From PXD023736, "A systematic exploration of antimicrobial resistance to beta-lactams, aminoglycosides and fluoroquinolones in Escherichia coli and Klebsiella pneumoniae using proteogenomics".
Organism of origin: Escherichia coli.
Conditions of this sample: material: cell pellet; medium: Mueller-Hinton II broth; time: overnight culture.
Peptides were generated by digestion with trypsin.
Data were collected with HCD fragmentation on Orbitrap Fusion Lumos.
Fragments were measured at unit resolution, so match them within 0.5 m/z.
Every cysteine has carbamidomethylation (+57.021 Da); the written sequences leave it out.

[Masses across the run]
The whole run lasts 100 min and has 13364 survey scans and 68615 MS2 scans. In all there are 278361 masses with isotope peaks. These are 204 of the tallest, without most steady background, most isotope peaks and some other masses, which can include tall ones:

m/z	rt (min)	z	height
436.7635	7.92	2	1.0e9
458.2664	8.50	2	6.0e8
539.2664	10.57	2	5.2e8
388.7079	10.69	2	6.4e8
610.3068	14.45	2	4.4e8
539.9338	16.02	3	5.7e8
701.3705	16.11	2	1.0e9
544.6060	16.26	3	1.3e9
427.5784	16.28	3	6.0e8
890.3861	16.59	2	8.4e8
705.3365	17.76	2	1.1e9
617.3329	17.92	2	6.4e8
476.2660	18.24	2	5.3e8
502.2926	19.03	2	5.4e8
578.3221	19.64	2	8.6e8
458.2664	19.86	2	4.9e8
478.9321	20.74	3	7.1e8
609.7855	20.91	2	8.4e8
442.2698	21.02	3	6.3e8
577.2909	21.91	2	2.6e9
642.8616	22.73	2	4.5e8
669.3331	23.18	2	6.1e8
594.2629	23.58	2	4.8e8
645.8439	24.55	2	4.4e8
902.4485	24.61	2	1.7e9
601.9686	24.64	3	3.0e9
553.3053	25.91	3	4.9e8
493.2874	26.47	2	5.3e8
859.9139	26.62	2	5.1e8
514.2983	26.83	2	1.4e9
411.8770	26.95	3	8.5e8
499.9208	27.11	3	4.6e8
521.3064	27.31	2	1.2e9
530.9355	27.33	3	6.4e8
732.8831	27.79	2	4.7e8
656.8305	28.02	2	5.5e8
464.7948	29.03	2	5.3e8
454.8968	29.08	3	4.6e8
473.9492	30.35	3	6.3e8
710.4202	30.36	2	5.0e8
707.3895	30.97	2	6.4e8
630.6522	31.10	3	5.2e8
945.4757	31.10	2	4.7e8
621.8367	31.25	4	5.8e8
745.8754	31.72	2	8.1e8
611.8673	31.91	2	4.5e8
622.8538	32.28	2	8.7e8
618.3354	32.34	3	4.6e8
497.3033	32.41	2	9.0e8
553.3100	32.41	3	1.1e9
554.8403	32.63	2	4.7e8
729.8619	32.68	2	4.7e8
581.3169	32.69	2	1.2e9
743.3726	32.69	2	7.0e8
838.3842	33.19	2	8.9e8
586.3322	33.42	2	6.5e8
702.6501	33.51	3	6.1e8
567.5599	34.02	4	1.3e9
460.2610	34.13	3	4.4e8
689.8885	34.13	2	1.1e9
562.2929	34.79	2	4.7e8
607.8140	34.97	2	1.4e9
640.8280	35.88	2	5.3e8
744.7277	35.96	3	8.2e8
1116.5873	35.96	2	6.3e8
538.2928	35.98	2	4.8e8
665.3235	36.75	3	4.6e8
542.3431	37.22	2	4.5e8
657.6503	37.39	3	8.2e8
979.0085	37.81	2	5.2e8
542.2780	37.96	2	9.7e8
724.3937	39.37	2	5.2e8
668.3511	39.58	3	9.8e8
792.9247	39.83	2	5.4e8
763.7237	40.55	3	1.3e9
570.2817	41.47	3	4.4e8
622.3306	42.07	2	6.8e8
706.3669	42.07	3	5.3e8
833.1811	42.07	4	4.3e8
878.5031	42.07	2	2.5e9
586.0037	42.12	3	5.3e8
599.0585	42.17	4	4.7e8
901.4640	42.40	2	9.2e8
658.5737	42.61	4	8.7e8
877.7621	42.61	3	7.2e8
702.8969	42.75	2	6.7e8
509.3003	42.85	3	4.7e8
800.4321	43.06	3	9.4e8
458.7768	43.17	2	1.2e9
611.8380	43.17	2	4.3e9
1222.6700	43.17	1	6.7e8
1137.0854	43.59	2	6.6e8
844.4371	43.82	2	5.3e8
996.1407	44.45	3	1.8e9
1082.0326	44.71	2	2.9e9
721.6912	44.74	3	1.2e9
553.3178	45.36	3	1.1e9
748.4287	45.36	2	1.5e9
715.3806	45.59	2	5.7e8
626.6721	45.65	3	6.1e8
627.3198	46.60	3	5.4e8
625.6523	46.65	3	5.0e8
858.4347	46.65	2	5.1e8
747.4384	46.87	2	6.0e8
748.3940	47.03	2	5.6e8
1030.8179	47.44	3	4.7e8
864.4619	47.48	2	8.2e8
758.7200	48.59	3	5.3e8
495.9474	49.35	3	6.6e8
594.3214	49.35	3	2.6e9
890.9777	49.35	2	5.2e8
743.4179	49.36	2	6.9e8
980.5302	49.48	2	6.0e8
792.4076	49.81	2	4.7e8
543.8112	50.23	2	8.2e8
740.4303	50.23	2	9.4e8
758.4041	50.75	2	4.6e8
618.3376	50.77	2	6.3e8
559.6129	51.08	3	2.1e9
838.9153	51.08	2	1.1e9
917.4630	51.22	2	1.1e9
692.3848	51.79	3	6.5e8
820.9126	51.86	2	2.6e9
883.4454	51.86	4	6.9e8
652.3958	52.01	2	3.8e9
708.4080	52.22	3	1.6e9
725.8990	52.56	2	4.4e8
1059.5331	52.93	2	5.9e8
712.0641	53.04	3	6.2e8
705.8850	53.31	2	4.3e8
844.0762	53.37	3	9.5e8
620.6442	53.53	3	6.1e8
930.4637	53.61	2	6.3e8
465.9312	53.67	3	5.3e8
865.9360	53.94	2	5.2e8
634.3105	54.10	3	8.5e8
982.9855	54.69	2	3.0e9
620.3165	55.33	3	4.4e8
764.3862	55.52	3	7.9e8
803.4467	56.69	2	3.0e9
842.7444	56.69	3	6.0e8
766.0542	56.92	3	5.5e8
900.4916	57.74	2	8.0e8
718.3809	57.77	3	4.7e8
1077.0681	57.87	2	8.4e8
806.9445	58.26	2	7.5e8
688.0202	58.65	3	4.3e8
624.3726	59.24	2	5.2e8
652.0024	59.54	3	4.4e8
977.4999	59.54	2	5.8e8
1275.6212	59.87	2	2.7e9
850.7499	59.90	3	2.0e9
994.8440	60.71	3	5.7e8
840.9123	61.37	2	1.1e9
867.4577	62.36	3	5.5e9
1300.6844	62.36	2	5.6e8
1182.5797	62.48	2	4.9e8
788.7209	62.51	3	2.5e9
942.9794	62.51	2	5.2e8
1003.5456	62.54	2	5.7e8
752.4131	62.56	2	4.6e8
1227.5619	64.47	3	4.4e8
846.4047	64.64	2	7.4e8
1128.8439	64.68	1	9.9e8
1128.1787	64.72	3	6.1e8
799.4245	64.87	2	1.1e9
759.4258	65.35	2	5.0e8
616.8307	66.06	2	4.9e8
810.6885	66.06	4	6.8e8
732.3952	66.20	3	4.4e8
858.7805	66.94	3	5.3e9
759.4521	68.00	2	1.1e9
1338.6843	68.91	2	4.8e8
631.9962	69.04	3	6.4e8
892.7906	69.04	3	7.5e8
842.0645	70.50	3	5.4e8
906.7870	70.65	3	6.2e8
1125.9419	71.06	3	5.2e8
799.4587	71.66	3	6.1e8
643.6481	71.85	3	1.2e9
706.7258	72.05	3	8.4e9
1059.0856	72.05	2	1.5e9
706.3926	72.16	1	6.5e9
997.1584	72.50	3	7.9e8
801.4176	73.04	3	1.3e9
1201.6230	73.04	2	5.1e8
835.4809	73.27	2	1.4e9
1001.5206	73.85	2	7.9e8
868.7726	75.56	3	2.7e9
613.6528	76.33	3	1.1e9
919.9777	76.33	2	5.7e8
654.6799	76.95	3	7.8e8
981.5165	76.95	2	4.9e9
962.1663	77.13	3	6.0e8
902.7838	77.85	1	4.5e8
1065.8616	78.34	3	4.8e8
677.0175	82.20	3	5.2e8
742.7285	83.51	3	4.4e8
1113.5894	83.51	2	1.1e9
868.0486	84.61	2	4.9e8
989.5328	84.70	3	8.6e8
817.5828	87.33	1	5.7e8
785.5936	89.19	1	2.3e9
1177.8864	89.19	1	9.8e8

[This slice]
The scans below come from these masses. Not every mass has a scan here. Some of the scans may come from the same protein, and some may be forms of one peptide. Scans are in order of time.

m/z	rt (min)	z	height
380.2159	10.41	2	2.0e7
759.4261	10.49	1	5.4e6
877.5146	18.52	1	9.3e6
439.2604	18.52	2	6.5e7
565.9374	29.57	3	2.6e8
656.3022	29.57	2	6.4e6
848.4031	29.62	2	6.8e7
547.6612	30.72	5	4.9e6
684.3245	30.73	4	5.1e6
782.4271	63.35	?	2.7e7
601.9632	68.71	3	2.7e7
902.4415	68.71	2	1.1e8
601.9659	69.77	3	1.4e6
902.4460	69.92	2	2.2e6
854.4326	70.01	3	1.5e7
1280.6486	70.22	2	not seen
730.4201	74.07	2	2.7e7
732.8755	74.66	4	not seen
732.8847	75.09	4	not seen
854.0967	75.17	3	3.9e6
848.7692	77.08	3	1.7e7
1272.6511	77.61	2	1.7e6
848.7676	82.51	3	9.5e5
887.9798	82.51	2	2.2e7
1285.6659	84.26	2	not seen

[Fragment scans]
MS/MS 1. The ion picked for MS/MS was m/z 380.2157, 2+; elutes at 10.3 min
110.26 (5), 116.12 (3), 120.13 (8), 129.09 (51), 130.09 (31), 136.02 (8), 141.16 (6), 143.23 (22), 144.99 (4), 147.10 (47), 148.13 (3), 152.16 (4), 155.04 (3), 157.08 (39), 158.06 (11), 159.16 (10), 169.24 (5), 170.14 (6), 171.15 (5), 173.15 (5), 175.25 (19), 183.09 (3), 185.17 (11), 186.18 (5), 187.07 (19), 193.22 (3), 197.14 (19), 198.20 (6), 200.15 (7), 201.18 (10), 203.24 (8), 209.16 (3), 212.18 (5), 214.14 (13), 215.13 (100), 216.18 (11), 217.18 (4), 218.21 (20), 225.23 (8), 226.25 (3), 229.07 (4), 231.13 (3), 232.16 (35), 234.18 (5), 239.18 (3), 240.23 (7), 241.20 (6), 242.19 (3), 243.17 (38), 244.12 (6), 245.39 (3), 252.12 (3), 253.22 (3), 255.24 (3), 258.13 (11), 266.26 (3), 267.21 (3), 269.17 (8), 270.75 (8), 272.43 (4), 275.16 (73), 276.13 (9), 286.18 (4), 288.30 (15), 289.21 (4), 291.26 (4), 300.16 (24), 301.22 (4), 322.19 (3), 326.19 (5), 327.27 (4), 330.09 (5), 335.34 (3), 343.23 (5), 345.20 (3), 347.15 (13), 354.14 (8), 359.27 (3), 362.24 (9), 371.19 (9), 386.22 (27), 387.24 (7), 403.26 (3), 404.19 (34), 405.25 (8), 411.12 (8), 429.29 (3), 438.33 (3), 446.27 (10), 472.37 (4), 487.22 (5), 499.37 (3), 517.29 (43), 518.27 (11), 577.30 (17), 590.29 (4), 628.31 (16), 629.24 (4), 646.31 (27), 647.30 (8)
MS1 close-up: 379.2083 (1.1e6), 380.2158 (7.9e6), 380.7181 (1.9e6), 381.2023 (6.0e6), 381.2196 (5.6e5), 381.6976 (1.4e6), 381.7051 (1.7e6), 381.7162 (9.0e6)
Candidate: LELEGAK
How sure: firm, 99%
Protein: Bacterioferritin (Z4695, A0A9Q6Z9Z5)
Annotation:
  129.09 y1-H2O
  147.10 y1
  200.15 y2-H2O
  215.13 a2
  218.21 y2
  243.17 b2
  258.13 y3-NH3
  275.16 y3
  371.19 parent-H2O++
  386.22 y4-H2O
  404.19 y4
  405.25 y4 isotope
  517.29 y5
  518.27 y5 isotope
  628.31 y6-H2O
  646.31 y6
  647.30 y6 isotope

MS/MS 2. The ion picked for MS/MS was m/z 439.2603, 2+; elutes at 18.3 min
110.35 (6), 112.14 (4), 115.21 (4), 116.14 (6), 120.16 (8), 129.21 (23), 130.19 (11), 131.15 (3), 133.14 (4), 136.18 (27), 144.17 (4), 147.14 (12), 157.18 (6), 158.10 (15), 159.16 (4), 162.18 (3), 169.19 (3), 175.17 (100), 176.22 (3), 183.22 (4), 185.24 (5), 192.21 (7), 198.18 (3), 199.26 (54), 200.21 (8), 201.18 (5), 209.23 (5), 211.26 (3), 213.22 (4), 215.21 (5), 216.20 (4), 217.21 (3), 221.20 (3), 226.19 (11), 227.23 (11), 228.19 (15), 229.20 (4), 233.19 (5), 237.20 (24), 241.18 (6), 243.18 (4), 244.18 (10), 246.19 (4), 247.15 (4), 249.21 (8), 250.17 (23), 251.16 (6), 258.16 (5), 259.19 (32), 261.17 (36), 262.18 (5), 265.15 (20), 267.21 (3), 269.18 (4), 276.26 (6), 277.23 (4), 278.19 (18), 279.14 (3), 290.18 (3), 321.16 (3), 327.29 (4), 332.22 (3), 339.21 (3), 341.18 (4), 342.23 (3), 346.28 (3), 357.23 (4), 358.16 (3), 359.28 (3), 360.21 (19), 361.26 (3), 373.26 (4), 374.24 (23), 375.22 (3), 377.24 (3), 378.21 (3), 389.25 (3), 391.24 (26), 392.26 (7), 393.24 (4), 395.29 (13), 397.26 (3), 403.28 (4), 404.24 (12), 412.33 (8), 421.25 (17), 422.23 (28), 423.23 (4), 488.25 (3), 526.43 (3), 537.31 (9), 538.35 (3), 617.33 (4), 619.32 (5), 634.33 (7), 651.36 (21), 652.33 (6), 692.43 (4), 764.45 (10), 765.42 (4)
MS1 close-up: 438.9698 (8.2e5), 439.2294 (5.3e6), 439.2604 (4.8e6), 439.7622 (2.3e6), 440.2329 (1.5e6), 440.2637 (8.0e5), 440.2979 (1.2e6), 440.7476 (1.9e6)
Candidate: IINYLNK
How sure: firm, 99%
Protein: Bacterioferritin (Z4695, A0A9Q6Z9Z5)
Annotation:
  129.21 y1-H2O
  136.18 imm Y
  147.14 y1
  199.26 a2
  209.23 b2-H2O
  227.23 b2
  243.18 y2-H2O
  244.18 y2-NH3
  261.17 y2
  341.18 b3
  357.23 y3-NH3
  374.24 y3
  375.22 y3 isotope
  537.31 y4
  538.35 y4 isotope
  617.33 b5
  634.33 y5-NH3
  651.36 y5
  652.33 y5 isotope
  764.45 y6
  765.42 y6 isotope

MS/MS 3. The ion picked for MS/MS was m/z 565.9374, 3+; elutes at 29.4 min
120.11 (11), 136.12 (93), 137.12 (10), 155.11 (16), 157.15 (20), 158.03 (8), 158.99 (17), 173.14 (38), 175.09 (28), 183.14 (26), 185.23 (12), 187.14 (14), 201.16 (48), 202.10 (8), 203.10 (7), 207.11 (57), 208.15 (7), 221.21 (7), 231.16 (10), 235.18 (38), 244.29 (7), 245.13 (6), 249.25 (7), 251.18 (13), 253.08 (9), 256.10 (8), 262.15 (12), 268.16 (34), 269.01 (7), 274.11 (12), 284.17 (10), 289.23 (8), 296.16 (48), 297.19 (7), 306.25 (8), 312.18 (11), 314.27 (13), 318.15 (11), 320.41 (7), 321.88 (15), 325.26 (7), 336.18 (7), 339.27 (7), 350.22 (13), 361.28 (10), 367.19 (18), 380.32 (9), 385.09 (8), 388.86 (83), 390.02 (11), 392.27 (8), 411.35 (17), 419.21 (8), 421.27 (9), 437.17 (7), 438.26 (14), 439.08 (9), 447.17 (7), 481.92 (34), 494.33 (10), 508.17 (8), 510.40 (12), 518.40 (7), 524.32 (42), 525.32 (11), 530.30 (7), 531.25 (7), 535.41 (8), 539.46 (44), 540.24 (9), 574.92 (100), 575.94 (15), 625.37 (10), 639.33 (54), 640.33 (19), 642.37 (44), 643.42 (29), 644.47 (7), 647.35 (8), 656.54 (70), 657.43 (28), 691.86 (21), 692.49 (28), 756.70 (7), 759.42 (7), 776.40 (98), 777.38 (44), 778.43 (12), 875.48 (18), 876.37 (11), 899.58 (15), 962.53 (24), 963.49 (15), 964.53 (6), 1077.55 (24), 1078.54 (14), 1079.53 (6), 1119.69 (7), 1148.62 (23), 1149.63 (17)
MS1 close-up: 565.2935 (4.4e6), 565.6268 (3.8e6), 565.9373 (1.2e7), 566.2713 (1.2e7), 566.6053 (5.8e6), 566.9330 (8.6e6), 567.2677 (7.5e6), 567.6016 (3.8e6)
Candidate: EAIAYADSVHDYVSR
How sure: firm, 99%
Protein: Bacterioferritin (Z4695, A0A9Q6Z9Z5)
Annotation:
  136.12 imm Y
  157.15 y1-H2O
  173.14 a2
  175.09 y1
  183.14 b2-H2O
  201.16 b2
  262.15 y2
  296.16 b3-H2O
  314.27 b3
  320.41 y5++
  321.88 y8+++
  361.28 y3
  388.86 y6++
  411.35 b8++
  438.26 y7++ or y11+++
  481.92 y8++
  524.32 y4
  525.32 y4 isotope
  539.46 y9++
  574.92 y10++
  639.33 y5
  640.33 y5 isotope
  656.54 y11++
  691.86 y12++
  759.42 y6-NH3
  776.40 y6
  777.38 y6 isotope
  875.48 y7
  876.37 y7 isotope
  962.53 y8
  963.49 y8 isotope
  1077.55 y9
  1078.54 y9 isotope
  1148.62 y10
  1149.63 y10 isotope

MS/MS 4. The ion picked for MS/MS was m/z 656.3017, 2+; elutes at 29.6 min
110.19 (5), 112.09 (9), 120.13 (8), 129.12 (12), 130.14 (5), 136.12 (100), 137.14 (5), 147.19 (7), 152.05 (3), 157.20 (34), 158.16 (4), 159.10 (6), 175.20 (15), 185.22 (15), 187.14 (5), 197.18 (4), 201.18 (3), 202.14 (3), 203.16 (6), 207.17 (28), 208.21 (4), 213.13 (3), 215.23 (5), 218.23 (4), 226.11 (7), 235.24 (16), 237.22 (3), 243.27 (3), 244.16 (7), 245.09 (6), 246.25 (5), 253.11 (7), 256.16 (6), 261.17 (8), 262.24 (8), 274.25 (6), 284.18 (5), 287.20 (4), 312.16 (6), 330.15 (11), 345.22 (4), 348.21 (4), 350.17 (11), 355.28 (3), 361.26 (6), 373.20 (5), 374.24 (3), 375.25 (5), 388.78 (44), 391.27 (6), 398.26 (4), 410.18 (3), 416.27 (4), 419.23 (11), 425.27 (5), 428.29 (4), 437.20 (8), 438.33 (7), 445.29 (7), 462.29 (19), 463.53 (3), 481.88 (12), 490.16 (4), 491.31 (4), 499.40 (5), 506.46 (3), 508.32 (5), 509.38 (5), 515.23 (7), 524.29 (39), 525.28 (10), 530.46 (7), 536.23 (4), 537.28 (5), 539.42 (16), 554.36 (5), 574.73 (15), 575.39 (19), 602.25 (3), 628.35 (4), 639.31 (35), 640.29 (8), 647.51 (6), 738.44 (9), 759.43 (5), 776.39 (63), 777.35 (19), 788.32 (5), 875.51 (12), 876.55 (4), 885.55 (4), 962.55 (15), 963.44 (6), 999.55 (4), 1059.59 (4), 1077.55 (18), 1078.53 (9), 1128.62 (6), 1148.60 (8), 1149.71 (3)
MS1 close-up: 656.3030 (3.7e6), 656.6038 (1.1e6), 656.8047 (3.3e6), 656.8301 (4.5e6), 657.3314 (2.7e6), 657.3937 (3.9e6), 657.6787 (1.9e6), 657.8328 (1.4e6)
Relative to scan 3, this peptide measures about 384.20 Da lighter. The two peak together, so the shorter may have broken off the longer in the ion source. The peaks in common include that scan's y6++, y7, y8, y8++, y9, y9++, y10 and y10++.
Candidate: YADSVHDYVSR
How sure: firm, 99%
Protein: Bacterioferritin (Z4695, A0A9Q6Z9Z5)
Annotation:
  110.19 imm H
  157.20 y1-H2O
  175.20 y1
  207.17 a2
  235.24 b2
  244.16 y2-H2O
  262.24 y2
  350.17 b3
  361.26 y3
  388.78 y6++
  419.23 b4-H2O
  437.20 b4
  481.88 y8++
  508.32 a5
  524.29 y4
  525.28 y4 isotope
  536.23 b5
  539.42 y9++
  574.73 y10++
  639.31 y5
  640.29 y5 isotope
  759.43 y6-NH3
  776.39 y6
  777.35 y6 isotope
  788.32 b7
  875.51 y7
  876.55 y7 isotope
  962.55 y8
  963.44 y8 isotope
  1059.59 y9-H2O
  1077.55 y9
  1078.53 y9 isotope
  1148.60 y10
  1149.71 y10 isotope

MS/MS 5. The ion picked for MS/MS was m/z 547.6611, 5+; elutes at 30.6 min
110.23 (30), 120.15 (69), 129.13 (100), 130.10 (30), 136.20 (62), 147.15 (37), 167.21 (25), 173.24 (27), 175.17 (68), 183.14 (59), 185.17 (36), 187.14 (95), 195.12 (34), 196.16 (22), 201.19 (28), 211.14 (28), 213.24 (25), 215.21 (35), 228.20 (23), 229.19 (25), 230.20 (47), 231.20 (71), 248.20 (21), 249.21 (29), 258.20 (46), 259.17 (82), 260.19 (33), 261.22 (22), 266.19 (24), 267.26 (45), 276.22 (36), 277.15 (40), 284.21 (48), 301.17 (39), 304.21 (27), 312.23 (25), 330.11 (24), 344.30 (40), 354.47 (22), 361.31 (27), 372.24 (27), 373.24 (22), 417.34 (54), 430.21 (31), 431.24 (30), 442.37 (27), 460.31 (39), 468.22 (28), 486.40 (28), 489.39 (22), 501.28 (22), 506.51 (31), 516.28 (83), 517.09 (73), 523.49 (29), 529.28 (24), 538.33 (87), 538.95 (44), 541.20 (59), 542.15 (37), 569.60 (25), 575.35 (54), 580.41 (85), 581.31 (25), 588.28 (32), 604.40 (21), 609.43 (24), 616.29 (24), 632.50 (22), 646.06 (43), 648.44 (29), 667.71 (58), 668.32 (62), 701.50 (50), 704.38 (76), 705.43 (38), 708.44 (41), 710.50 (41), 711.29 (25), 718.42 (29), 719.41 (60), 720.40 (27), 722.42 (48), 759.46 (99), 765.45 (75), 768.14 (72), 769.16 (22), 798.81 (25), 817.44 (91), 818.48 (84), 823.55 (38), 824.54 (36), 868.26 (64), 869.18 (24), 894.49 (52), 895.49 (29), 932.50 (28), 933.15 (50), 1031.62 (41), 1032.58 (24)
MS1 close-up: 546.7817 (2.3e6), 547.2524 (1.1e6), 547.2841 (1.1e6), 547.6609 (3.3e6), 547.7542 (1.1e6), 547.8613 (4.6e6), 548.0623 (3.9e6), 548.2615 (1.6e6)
Candidate: LNDVEYHESIDEMKHADKYIER
How sure: firm, 99%
Protein: Bacterioferritin (Z4695, A0A9Q6Z9Z5)
Annotation:
  110.23 imm H
  136.20 imm Y
  175.17 y1
  211.14 b2-NH3
  228.20 b2
  304.21 y2
  417.34 y3
  442.37 b4
  580.41 y4
  581.31 y4 isotope
  708.44 y5
  710.50 y11++
  768.14 y12++
  823.55 y6
  868.26 y14++
  894.49 y7
  895.49 y7 isotope
  932.50 y15++
  1031.62 y8
  1032.58 y8 isotope

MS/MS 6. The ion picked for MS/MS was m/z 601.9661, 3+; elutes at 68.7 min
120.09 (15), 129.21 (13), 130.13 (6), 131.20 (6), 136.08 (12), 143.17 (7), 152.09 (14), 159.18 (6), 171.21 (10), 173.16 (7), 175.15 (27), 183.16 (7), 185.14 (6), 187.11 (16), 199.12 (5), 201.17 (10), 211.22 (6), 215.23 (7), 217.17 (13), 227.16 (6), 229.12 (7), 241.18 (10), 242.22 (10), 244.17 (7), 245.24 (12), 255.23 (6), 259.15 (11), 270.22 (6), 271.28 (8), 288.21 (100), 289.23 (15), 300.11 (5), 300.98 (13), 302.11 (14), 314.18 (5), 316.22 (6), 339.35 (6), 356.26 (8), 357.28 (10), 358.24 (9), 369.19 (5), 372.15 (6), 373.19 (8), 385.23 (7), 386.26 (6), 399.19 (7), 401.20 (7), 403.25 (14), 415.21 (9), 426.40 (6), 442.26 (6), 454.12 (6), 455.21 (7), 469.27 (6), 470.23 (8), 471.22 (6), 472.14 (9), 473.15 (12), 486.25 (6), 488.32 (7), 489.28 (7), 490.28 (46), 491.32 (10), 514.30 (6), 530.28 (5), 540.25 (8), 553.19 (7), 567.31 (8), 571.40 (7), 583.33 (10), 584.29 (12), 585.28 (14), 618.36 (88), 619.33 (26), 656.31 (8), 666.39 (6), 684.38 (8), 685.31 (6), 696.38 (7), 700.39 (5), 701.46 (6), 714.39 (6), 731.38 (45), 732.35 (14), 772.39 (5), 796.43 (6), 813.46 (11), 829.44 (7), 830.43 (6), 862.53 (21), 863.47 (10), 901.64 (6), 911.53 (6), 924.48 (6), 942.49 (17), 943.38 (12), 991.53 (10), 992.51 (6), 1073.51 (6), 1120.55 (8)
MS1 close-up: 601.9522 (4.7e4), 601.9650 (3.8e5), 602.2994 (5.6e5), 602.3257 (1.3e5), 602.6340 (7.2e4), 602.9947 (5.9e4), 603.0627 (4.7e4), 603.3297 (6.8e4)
Candidate: LGIGEDVEEMLQSDLR
How sure: firm, 99%
Protein: Bacterioferritin (Z4695, A0A9Q6Z9Z5)
Annotation:
  143.17 a2
  171.21 b2
  175.15 y1
  270.22 y2-H2O
  288.21 y2
  385.23 y3-H2O
  403.25 y3
  470.23 b5
  490.28 y4
  491.32 y4 isotope
  567.31 b6-H2O
  585.28 b6
  618.36 y5
  619.33 y5 isotope
  666.39 b7-H2O
  684.38 b7
  714.39 y6-NH3
  731.38 y6
  813.46 b8
  862.53 y7
  863.47 y7 isotope
  924.48 b9-H2O
  942.49 b9
  943.38 b9 isotope
  991.53 y8
  992.51 y8 isotope
  1073.51 b10
  1120.55 y9

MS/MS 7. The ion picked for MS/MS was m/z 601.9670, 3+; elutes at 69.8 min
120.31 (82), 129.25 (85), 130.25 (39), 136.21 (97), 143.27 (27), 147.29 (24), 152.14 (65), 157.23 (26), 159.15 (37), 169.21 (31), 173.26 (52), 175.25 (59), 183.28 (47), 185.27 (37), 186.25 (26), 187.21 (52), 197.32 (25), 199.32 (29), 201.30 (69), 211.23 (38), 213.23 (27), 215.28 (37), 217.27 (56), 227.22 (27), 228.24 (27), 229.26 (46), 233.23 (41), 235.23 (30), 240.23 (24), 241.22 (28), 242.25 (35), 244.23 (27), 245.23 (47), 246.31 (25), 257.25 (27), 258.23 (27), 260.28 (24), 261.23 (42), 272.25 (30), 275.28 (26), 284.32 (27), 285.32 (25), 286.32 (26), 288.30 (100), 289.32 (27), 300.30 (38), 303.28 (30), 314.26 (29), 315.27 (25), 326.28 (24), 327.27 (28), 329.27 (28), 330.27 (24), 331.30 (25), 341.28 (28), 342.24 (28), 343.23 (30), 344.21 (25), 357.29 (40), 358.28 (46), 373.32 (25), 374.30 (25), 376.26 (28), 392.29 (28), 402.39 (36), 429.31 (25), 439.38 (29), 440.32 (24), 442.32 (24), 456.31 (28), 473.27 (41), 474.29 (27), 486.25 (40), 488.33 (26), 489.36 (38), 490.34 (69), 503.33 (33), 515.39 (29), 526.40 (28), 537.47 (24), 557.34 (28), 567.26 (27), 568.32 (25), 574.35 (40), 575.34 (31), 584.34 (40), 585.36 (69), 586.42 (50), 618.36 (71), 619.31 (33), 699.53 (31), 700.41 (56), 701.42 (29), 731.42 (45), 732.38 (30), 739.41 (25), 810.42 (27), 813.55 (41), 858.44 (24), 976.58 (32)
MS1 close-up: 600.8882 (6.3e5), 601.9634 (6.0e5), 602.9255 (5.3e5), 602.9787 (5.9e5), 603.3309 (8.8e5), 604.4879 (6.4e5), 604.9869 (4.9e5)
The same precursor as scan 6. Shared peaks include scan 6's b6, b8, y1, y2, y4, y5 and y6.
Candidate: LGIGEDVEEMLQSDLR
How sure: firm, 99%
Protein: Bacterioferritin (Z4695, A0A9Q6Z9Z5)
Annotation:
  175.25 y1
  284.32 b3
  288.30 y2
  341.28 b4
  442.32 a5
  490.34 y4
  537.47 b10++
  557.34 a6
  585.36 b6
  618.36 y5
  619.31 y5 isotope
  731.42 y6
  813.55 b8

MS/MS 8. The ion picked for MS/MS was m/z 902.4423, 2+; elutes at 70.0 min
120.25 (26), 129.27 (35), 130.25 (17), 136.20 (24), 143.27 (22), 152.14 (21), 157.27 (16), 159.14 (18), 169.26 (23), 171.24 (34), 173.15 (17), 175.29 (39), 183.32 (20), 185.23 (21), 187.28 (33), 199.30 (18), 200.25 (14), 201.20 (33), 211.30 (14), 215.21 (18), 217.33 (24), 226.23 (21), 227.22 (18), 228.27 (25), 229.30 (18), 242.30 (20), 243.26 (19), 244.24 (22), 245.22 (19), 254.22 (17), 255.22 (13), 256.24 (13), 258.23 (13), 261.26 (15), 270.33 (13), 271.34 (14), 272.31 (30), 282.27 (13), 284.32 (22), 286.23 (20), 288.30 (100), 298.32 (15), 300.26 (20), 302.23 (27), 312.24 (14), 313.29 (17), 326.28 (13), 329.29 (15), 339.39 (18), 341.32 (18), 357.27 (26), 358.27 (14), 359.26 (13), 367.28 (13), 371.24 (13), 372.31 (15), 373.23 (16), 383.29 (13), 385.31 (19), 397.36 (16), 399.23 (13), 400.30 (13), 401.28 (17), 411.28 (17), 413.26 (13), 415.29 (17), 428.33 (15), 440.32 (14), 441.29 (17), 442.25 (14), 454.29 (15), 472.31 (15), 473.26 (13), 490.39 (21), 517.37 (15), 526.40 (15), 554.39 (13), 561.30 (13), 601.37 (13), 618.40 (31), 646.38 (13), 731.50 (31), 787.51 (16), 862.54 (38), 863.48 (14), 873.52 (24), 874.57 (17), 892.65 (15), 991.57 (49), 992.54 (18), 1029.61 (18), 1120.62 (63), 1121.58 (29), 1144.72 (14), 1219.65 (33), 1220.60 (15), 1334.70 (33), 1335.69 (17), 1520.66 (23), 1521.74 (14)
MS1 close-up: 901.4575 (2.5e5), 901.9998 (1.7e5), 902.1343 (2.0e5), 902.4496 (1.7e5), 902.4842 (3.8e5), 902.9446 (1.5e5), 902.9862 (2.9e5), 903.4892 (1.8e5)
Same neutral mass as scan 6, at another charge. Shared peaks include that scan's y1, y2, y4, y5, y6, y7, y8 and y9.
Candidate: LGIGEDVEEMLQSDLR
How sure: firm, 99%
Protein: Bacterioferritin (Z4695, A0A9Q6Z9Z5)
Annotation:
  143.27 a2
  157.27 y1-H2O
  171.24 b2
  175.29 y1
  270.33 y2-H2O
  284.32 b3
  288.30 y2
  313.29 a4
  341.32 b4
  385.31 y3-H2O
  472.31 y4-H2O
  490.39 y4
  601.37 y5-NH3 or y10-H2O++
  618.40 y5
  731.50 y6
  862.54 y7
  863.48 y7 isotope
  991.57 y8
  992.54 y8 isotope
  1120.62 y9
  1121.58 y9 isotope
  1219.65 y10
  1220.60 y10 isotope
  1334.70 y11
  1335.69 y11 isotope
  1520.66 y13
  1521.74 y13 isotope

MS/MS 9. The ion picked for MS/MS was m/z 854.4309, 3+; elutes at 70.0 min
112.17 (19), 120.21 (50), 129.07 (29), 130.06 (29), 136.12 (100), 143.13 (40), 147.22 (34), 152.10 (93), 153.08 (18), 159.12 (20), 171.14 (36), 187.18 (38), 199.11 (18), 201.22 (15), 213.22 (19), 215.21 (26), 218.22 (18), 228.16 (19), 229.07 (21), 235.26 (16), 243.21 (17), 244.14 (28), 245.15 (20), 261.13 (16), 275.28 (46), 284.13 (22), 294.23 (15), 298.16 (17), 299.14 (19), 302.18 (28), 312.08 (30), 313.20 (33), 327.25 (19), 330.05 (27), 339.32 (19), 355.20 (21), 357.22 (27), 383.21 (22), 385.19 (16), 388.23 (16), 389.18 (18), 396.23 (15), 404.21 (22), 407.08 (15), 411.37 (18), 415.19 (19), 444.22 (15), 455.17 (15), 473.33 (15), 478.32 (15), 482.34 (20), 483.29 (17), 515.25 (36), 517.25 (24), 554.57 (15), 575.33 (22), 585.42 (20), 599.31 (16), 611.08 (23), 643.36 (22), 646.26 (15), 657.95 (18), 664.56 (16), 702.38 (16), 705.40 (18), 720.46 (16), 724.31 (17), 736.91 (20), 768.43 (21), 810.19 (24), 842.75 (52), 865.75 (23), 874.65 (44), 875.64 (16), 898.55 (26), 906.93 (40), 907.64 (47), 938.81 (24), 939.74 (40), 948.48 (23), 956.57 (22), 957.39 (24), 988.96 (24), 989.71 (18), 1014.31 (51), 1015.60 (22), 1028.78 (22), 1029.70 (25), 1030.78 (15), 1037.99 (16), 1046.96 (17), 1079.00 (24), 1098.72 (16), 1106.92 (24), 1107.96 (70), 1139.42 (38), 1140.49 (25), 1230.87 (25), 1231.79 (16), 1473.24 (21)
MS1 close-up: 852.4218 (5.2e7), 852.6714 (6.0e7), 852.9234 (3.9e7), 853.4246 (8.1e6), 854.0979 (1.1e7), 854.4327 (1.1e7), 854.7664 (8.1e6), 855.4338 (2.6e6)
Against scan 1, the neutral mass is about 1801.85 Da heavier. Recurring here: scan 1's y1, y2, y3, y4, y5 and y6.
Candidate: LGIGEDVEEM(+15.99)LQ(+0.98)SDLRLELEGAK
How sure: fair, 65%
Next best: LGIGEDVEEM(+15.99)LQSDLRLELEGAK picked at isotope +1 (speculative, 15%)
Deamidation and a 13C precursor both add about 1 Da.
Protein: Bacterioferritin (Z4695, A0A9Q6Z9Z5), if the peptide is right
Annotation for the leading candidate:
  143.13 a2
  147.22 y1
  171.14 b2
  201.22 y2-NH3
  218.22 y2
  275.28 y3
  284.13 b3
  404.21 y4
  515.25 y9++
  517.25 y5
  585.42 b6
  646.26 y6
  736.91 y13++
  898.55 y8-NH3
  939.74 y16++
  988.96 y17++
  1014.31 b18-H2O++
  1028.78 y9
  1046.96 y18++
  1139.42 y20++
  1230.87 y11
  1231.79 y11 isotope

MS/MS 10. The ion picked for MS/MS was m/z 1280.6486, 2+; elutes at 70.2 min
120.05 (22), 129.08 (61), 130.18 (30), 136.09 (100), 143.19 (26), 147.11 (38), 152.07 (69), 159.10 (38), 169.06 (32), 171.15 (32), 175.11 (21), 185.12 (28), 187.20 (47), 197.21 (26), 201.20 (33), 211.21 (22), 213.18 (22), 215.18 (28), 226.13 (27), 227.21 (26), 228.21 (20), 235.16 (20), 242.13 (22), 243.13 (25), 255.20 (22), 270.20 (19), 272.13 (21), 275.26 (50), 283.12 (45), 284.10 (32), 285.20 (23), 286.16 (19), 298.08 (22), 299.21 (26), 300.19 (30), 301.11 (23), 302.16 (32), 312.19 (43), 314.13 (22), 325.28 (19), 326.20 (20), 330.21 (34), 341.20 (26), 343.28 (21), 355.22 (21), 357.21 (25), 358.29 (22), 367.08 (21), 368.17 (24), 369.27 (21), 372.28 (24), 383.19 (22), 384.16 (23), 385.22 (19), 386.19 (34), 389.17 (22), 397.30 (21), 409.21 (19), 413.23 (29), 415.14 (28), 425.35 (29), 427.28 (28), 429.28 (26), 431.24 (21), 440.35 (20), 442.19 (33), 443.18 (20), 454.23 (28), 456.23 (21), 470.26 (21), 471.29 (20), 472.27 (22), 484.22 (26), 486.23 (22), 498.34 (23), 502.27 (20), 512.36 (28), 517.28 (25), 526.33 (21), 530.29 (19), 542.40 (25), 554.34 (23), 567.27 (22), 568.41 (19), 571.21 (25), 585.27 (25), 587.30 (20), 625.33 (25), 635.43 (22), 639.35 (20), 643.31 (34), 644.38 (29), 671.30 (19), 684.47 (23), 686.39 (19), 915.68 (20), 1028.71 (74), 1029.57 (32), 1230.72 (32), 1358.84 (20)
Relative to scan 6, this peptide measures about 756.41 Da heavier. Recurring here: scan 6's b2, b5, b6 and b7.
Candidate: LGIGEDVEEM(+15.99)LQSDLRLELEGAK
How sure: firm, 99%
Protein: Bacterioferritin (Z4695, A0A9Q6Z9Z5)
Annotation:
  129.08 y1-H2O
  143.19 a2
  147.11 y1
  171.15 b2
  201.20 y2-NH3
  275.26 y3
  341.20 b4
  470.26 b5
  517.28 y5
  567.27 b6-H2O
  585.27 b6
  684.47 b7
  915.68 y8
  1028.71 y9
  1029.57 y9 isotope
  1230.72 y11
  1358.84 y12

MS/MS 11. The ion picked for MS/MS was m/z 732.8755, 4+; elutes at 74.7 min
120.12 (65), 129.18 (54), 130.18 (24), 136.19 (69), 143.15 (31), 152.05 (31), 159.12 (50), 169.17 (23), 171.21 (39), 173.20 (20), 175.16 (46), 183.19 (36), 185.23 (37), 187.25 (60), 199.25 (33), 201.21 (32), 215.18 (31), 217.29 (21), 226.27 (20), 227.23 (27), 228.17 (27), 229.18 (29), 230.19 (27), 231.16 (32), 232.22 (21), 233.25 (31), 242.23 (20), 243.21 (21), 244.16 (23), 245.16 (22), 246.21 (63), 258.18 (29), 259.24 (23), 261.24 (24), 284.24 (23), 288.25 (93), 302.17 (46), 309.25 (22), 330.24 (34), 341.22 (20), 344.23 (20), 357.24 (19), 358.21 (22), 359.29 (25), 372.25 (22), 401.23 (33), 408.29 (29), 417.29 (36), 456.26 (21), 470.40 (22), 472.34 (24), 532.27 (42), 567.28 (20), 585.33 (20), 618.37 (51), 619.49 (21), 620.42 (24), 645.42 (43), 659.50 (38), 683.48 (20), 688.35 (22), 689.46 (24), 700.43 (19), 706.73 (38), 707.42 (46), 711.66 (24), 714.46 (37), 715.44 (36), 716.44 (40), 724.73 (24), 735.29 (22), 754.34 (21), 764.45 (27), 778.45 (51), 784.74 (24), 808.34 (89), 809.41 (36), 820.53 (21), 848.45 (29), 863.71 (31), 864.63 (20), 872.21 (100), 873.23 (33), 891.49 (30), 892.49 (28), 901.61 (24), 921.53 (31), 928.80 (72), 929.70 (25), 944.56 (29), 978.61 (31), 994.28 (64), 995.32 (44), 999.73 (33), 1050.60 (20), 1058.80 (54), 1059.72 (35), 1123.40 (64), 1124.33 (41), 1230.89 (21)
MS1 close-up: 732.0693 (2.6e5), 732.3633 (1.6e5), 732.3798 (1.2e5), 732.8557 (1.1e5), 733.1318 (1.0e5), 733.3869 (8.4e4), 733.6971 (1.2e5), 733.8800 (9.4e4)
Relative to scan 7, the neutral mass is about 1124.59 Da heavier. Recurring here: scan 7's b3, b4, b6, y1 and y2.
Candidate: LGIGEDVEEMLQSDLRLELEGAKDLR
How sure: good, 90%
Protein: Bacterioferritin (Z4695, A0A9Q6Z9Z5)
Annotation:
  143.15 a2
  171.21 b2
  175.16 y1
  284.24 b3
  288.25 y2
  341.22 b4
  470.40 b5
  567.28 b6-H2O
  585.33 b6
  659.50 y6
  764.45 y13++
  808.34 y14++
  872.21 y15++
  901.61 y8
  928.80 y16++
  994.28 y17++
  1058.80 y18++
  1123.40 y19++

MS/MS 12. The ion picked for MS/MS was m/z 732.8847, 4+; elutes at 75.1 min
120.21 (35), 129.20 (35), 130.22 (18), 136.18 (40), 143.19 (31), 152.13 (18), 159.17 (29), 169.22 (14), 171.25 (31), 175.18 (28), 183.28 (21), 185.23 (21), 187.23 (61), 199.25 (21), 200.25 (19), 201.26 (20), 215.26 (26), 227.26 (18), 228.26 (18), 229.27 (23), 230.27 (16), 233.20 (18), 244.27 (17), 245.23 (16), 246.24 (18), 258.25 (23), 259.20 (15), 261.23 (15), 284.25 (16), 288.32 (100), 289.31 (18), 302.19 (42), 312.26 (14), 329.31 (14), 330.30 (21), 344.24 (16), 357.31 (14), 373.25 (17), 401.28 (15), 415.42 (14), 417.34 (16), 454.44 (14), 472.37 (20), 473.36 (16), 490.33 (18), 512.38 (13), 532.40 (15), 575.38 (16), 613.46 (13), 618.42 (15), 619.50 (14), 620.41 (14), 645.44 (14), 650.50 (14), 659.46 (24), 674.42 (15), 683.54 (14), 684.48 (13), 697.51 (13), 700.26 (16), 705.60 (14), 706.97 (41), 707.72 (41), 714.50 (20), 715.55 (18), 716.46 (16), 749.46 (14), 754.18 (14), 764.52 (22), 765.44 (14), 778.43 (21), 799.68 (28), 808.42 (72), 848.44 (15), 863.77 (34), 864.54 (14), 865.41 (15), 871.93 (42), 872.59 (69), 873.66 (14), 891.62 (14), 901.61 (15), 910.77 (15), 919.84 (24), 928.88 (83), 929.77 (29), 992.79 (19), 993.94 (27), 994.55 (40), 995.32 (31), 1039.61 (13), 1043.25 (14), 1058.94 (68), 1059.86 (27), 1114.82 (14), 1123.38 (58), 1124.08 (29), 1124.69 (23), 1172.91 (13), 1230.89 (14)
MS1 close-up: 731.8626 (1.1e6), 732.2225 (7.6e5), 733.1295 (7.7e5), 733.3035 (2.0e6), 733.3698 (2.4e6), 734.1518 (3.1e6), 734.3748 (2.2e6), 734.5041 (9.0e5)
The same precursor as scan 11 and at about the same time. Shared peaks include scan 11's y6, y8, y13++, y14++, y15++, y16++, y18++ and y19++.
Candidate: LGIGEDVEEMLQSDLRLELEGAKDLR
How sure: good, 90%
Protein: Bacterioferritin (Z4695, A0A9Q6Z9Z5)
Annotation:
  143.19 a2
  171.25 b2
  175.18 y1
  284.25 b3
  288.32 y2
  659.46 y6
  706.97 y12++
  764.52 y13++
  808.42 y14++
  863.77 y22+++
  871.93 y15++
  901.61 y8
  928.88 y16++
  1058.94 y18++
  1123.38 y19++
  1172.91 y20++

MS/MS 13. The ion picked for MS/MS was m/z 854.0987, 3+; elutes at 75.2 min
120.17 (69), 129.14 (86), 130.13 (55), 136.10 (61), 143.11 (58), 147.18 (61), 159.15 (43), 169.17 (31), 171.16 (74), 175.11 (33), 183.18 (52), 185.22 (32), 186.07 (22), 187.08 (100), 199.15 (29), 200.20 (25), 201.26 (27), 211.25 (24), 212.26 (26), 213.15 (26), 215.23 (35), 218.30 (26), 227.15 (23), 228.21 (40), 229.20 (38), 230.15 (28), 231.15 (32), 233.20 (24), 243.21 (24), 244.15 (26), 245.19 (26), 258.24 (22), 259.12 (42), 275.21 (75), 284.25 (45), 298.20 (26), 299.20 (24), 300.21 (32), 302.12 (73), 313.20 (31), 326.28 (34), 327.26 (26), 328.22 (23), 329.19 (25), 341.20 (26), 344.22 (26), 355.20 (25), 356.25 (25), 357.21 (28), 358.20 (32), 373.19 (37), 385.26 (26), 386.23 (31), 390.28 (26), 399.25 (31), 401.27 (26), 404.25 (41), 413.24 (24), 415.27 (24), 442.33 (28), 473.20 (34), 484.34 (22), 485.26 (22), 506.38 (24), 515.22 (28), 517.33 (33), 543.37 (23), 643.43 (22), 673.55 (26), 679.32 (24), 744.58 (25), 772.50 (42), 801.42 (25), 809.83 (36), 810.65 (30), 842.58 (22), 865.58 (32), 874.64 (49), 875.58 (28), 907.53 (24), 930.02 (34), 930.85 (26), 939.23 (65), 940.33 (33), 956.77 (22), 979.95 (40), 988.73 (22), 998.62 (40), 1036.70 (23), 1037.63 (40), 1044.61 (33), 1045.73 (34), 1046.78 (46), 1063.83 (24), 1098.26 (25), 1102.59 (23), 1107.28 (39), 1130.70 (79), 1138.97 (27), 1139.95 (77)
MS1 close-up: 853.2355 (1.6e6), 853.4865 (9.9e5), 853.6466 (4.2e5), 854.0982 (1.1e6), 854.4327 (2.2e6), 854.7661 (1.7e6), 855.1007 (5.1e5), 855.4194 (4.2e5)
The same neutral mass as scan 10, in a different charge state, but 5 min later. Shared peaks include scan 10's b2, b4, y1, y3 and y5.
Candidate: LGIGEDVEEM(+15.99)LQSDLRLELEGAK
How sure: firm, 99%
Protein: Bacterioferritin (Z4695, A0A9Q6Z9Z5)
Annotation:
  129.14 y1-H2O
  143.11 a2
  147.18 y1
  171.16 b2
  218.30 y2
  275.21 y3
  284.25 b3
  341.20 b4
  404.25 y4
  442.33 a5
  517.33 y5
  809.83 y14++
  874.64 y15++
  939.23 y16++
  988.73 y17++
  1138.97 y20++

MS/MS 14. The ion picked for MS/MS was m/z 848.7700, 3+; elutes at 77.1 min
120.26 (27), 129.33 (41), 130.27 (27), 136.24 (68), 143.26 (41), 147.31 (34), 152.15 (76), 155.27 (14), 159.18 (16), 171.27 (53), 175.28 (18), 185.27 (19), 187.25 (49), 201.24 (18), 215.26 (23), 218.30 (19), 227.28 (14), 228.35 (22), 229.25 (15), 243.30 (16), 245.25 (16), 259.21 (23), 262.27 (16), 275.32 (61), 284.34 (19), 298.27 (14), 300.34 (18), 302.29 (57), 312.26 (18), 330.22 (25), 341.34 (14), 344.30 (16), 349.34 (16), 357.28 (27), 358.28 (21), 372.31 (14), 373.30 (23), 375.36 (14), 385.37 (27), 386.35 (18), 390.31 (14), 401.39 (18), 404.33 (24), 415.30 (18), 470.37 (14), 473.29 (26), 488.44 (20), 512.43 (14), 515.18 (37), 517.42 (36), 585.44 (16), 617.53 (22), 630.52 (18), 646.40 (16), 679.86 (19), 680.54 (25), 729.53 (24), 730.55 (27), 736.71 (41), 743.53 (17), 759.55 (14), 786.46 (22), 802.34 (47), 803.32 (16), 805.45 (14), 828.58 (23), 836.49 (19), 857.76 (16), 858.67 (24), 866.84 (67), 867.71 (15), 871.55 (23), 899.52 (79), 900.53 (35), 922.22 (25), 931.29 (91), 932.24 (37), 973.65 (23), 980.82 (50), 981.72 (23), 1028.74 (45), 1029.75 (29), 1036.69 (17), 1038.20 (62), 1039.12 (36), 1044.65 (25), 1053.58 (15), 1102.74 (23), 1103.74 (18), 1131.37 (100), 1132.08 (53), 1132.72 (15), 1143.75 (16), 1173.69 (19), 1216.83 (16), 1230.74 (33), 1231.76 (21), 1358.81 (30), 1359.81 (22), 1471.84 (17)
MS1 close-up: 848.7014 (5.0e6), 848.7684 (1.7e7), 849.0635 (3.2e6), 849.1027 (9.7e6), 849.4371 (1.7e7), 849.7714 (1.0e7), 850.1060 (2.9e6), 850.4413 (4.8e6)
Relative to scan 13, the neutral mass is about 15.99 Da lighter. The peaks in common include that scan's b2, b3, b4, y1, y2, y3, y4 and y5. Moved by the same mass, divided by the ion's charge: scan 13's y14++ to 802.34, y15++ to 866.84, y16++ to 931.29, y17++ to 980.82, y20++ to 1131.37.
Candidate: LGIGEDVEEMLQSDLRLELEGAK
How sure: firm, 99%
Protein: Bacterioferritin (Z4695, A0A9Q6Z9Z5)
Annotation:
  143.26 a2
  147.31 y1
  171.27 b2
  201.24 y2-NH3
  218.30 y2
  275.32 y3
  284.34 b3
  341.34 b4
  404.33 y4
  470.37 b5
  515.18 y9++
  517.42 y5
  585.44 b6
  646.40 y6
  736.71 y13++
  759.55 y7
  802.34 y14++
  866.84 y15++
  931.29 y16++
  980.82 y17++
  1028.74 y9
  1029.75 y9 isotope
  1038.20 y18++
  1102.74 y19++
  1131.37 y20++
  1143.75 y10
  1230.74 y11
  1231.76 y11 isotope
  1358.81 y12
  1359.81 y12 isotope
  1471.84 y13

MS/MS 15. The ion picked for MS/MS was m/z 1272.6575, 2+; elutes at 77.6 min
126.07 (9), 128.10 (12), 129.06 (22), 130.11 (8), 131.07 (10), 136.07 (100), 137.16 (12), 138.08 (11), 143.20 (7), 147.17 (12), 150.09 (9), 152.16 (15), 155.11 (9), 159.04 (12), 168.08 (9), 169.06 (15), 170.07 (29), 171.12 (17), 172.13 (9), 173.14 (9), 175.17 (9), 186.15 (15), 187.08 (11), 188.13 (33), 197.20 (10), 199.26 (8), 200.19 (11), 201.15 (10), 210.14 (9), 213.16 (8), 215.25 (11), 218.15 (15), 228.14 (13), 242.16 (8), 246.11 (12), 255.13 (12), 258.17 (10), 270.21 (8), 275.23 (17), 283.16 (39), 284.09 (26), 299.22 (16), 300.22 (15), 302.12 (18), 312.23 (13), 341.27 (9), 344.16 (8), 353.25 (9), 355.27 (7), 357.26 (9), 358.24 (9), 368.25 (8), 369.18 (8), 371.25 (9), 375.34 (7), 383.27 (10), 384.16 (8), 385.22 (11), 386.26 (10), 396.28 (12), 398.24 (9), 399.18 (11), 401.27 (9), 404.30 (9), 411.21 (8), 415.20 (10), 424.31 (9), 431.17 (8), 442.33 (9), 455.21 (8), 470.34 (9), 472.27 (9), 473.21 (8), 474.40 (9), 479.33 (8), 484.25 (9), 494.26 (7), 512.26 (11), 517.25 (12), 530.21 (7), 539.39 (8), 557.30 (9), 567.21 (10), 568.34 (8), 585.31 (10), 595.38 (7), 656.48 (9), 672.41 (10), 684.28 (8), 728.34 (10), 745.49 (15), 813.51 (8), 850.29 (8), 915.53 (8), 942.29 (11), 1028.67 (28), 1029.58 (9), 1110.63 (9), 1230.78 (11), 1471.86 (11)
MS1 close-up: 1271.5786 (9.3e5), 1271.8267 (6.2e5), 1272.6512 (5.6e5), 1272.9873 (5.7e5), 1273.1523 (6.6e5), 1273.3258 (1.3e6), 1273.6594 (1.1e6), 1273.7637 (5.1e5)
The same neutral mass as scan 14, in a different charge state and at about the same time. Shared peaks include scan 14's y1, y2, y3, y4, y5, y9, y11 and y13.
Candidate: LGIGEDVEEMLQSDLRLELEGAK
How sure: good, 90%
Protein: Bacterioferritin (Z4695, A0A9Q6Z9Z5)
Annotation:
  129.06 y1-H2O
  143.20 a2
  147.17 y1
  200.19 y2-H2O
  218.15 y2
  258.17 y3-NH3
  275.23 y3
  341.27 b4
  404.30 y4
  442.33 a5
  470.34 b5
  517.25 y5
  557.30 a6
  567.21 b6-H2O
  585.31 b6
  684.28 b7
  813.51 b8
  915.53 y8
  942.29 b9
  1028.67 y9
  1029.58 y9 isotope
  1230.78 y11
  1471.86 y13

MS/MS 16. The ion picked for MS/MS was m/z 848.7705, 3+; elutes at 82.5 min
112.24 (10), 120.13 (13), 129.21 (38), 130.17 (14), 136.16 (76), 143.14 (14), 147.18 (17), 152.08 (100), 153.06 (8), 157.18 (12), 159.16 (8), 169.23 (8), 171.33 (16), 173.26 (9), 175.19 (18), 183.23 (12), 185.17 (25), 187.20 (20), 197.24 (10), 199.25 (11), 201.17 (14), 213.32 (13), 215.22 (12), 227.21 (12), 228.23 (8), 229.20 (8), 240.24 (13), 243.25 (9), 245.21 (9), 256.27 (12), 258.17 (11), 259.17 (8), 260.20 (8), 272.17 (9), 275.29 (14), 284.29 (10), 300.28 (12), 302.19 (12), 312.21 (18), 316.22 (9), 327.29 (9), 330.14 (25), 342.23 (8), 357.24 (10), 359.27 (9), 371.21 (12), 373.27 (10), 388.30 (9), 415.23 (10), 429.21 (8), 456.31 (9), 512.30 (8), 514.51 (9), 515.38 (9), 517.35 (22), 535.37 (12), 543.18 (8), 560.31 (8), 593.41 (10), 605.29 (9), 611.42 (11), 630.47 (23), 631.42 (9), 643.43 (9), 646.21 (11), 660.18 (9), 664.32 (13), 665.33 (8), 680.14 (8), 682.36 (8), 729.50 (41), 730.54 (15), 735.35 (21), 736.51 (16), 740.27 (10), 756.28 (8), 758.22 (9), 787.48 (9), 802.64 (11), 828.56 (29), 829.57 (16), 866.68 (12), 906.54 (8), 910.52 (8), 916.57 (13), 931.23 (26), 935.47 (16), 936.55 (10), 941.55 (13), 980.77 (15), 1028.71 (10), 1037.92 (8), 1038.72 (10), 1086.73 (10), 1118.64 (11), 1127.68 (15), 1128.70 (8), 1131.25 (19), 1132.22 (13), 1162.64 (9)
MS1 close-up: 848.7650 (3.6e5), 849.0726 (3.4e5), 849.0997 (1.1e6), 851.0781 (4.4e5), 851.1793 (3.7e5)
Same precursor as scan 14, but 5 min later. Recurring here: scan 14's y3, y5, y6, y9, y15++, y16++, y17++ and y20++.
Candidate: LGIGEDVEEMLQSDLRLELEGAK
How sure: firm, 98%
Protein: Bacterioferritin (Z4695, A0A9Q6Z9Z5)
Annotation:
  129.21 y1-H2O
  147.18 y1
  256.27 a3
  275.29 y3
  284.29 b3
  517.35 y5
  646.21 y6
  680.14 y12++
  729.50 y19-H2O+++
  866.68 y15++
  931.23 y16++
  980.77 y17++
  1028.71 y9
  1131.25 y20++

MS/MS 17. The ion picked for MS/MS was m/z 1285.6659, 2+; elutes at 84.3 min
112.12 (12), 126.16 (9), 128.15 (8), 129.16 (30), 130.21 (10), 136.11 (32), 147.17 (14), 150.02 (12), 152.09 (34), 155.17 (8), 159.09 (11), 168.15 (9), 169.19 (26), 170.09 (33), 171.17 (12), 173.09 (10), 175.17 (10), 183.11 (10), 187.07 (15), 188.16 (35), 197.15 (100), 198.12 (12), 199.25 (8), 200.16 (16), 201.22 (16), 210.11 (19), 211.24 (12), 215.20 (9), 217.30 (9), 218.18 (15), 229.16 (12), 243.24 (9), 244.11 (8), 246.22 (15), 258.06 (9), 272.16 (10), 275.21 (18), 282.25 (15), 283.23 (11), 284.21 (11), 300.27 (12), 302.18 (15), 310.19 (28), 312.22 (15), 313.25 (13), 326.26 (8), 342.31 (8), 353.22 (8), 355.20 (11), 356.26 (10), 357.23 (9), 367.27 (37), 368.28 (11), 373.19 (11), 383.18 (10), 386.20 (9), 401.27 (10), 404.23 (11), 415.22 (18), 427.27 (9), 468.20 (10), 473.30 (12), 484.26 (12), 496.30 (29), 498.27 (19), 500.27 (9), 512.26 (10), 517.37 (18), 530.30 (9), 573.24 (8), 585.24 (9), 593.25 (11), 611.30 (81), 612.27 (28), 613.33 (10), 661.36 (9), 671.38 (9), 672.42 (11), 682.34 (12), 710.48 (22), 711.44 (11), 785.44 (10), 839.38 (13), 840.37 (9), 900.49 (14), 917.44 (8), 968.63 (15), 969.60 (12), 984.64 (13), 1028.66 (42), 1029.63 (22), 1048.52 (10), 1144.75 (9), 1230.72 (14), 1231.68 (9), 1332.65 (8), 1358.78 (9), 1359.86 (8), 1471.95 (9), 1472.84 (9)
Compared with scan 15, the neutral mass is about 26.02 Da heavier. The peaks in common include scan 15's y1, y2, y3, y4, y5, y9, y11 and y13. Moved by the same mass: scan 15's b4 to 367.27, b5 to 496.30, b6 to 611.30, b7 to 710.48, b8 to 839.38.
Candidate: (+26.02)-LGIGEDVEEMLQSDLRLELEGAK
How sure: good, 90%
Protein: Bacterioferritin (Z4695, A0A9Q6Z9Z5)
Annotation:
  112.12 a1
  129.16 y1-H2O
  147.17 y1
  169.19 a2
  197.15 b2
  200.16 y2-H2O
  218.18 y2
  275.21 y3
  282.25 a3
  310.19 b3
  367.27 b4
  368.28 b4 isotope
  386.20 y4-H2O
  404.23 y4
  496.30 b5
  500.27 y5-NH3
  517.37 y5
  593.25 b6-H2O
  611.30 b6
  612.27 b6 isotope
  682.34 a7
  710.48 b7
  711.44 b7 isotope
  839.38 b8
  840.37 b8 isotope
  968.63 b9
  1028.66 y9
  1029.63 y9 isotope
  1230.72 y11
  1231.68 y11 isotope
  1358.78 y12
  1359.86 y12 isotope
  1471.95 y13
  1472.84 y13 isotope

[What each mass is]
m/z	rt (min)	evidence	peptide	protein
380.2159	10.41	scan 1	LELEGAK	Bacterioferritin (A0A9Q6Z9Z5)
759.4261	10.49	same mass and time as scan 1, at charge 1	LELEGAK	Bacterioferritin (A0A9Q6Z9Z5)
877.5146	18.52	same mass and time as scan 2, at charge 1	IINYLNK	Bacterioferritin (A0A9Q6Z9Z5)
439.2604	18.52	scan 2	IINYLNK	Bacterioferritin (A0A9Q6Z9Z5)
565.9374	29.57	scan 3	EAIAYADSVHDYVSR	Bacterioferritin (A0A9Q6Z9Z5)
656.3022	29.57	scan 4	YADSVHDYVSR	Bacterioferritin (A0A9Q6Z9Z5)
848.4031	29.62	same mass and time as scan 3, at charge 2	EAIAYADSVHDYVSR	Bacterioferritin (A0A9Q6Z9Z5)
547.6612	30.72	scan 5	LNDVEYHESIDEMKHADKYIER	Bacterioferritin (A0A9Q6Z9Z5)
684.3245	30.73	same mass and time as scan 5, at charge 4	LNDVEYHESIDEMKHADKYIER	Bacterioferritin (A0A9Q6Z9Z5)
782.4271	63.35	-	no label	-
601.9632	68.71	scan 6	LGIGEDVEEMLQSDLR	Bacterioferritin (A0A9Q6Z9Z5)
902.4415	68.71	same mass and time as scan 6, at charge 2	LGIGEDVEEMLQSDLR	Bacterioferritin (A0A9Q6Z9Z5)
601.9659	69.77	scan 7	LGIGEDVEEMLQSDLR	Bacterioferritin (A0A9Q6Z9Z5)
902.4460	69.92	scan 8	LGIGEDVEEMLQSDLR	Bacterioferritin (A0A9Q6Z9Z5)
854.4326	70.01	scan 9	LGIGEDVEEM(+15.99)LQ(+0.98)SDLRLELEGAK (uncertain)	Bacterioferritin (A0A9Q6Z9Z5), if the peptide is right
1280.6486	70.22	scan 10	LGIGEDVEEM(+15.99)LQSDLRLELEGAK	Bacterioferritin (A0A9Q6Z9Z5)
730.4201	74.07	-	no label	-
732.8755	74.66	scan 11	LGIGEDVEEMLQSDLRLELEGAKDLR	Bacterioferritin (A0A9Q6Z9Z5)
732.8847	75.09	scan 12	LGIGEDVEEMLQSDLRLELEGAKDLR	Bacterioferritin (A0A9Q6Z9Z5)
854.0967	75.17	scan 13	LGIGEDVEEM(+15.99)LQSDLRLELEGAK	Bacterioferritin (A0A9Q6Z9Z5)
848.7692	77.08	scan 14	LGIGEDVEEMLQSDLRLELEGAK	Bacterioferritin (A0A9Q6Z9Z5)
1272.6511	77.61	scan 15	LGIGEDVEEMLQSDLRLELEGAK	Bacterioferritin (A0A9Q6Z9Z5)
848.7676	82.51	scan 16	LGIGEDVEEMLQSDLRLELEGAK	Bacterioferritin (A0A9Q6Z9Z5)
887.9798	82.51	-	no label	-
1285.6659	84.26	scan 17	(+26.02)-LGIGEDVEEMLQSDLRLELEGAK	Bacterioferritin (A0A9Q6Z9Z5)

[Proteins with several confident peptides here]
- Scans 1, 2, 3, 4, 5, 6, 7, 8, 10, 11, 12, 13, 14, 15, 16 and 17: 8 peptides of Bacterioferritin (Z4695, A0A9Q6Z9Z5). These scans cover residues 7-13, 40-61 and 77-117 of its 158 residues. Scan 9 may belong here too.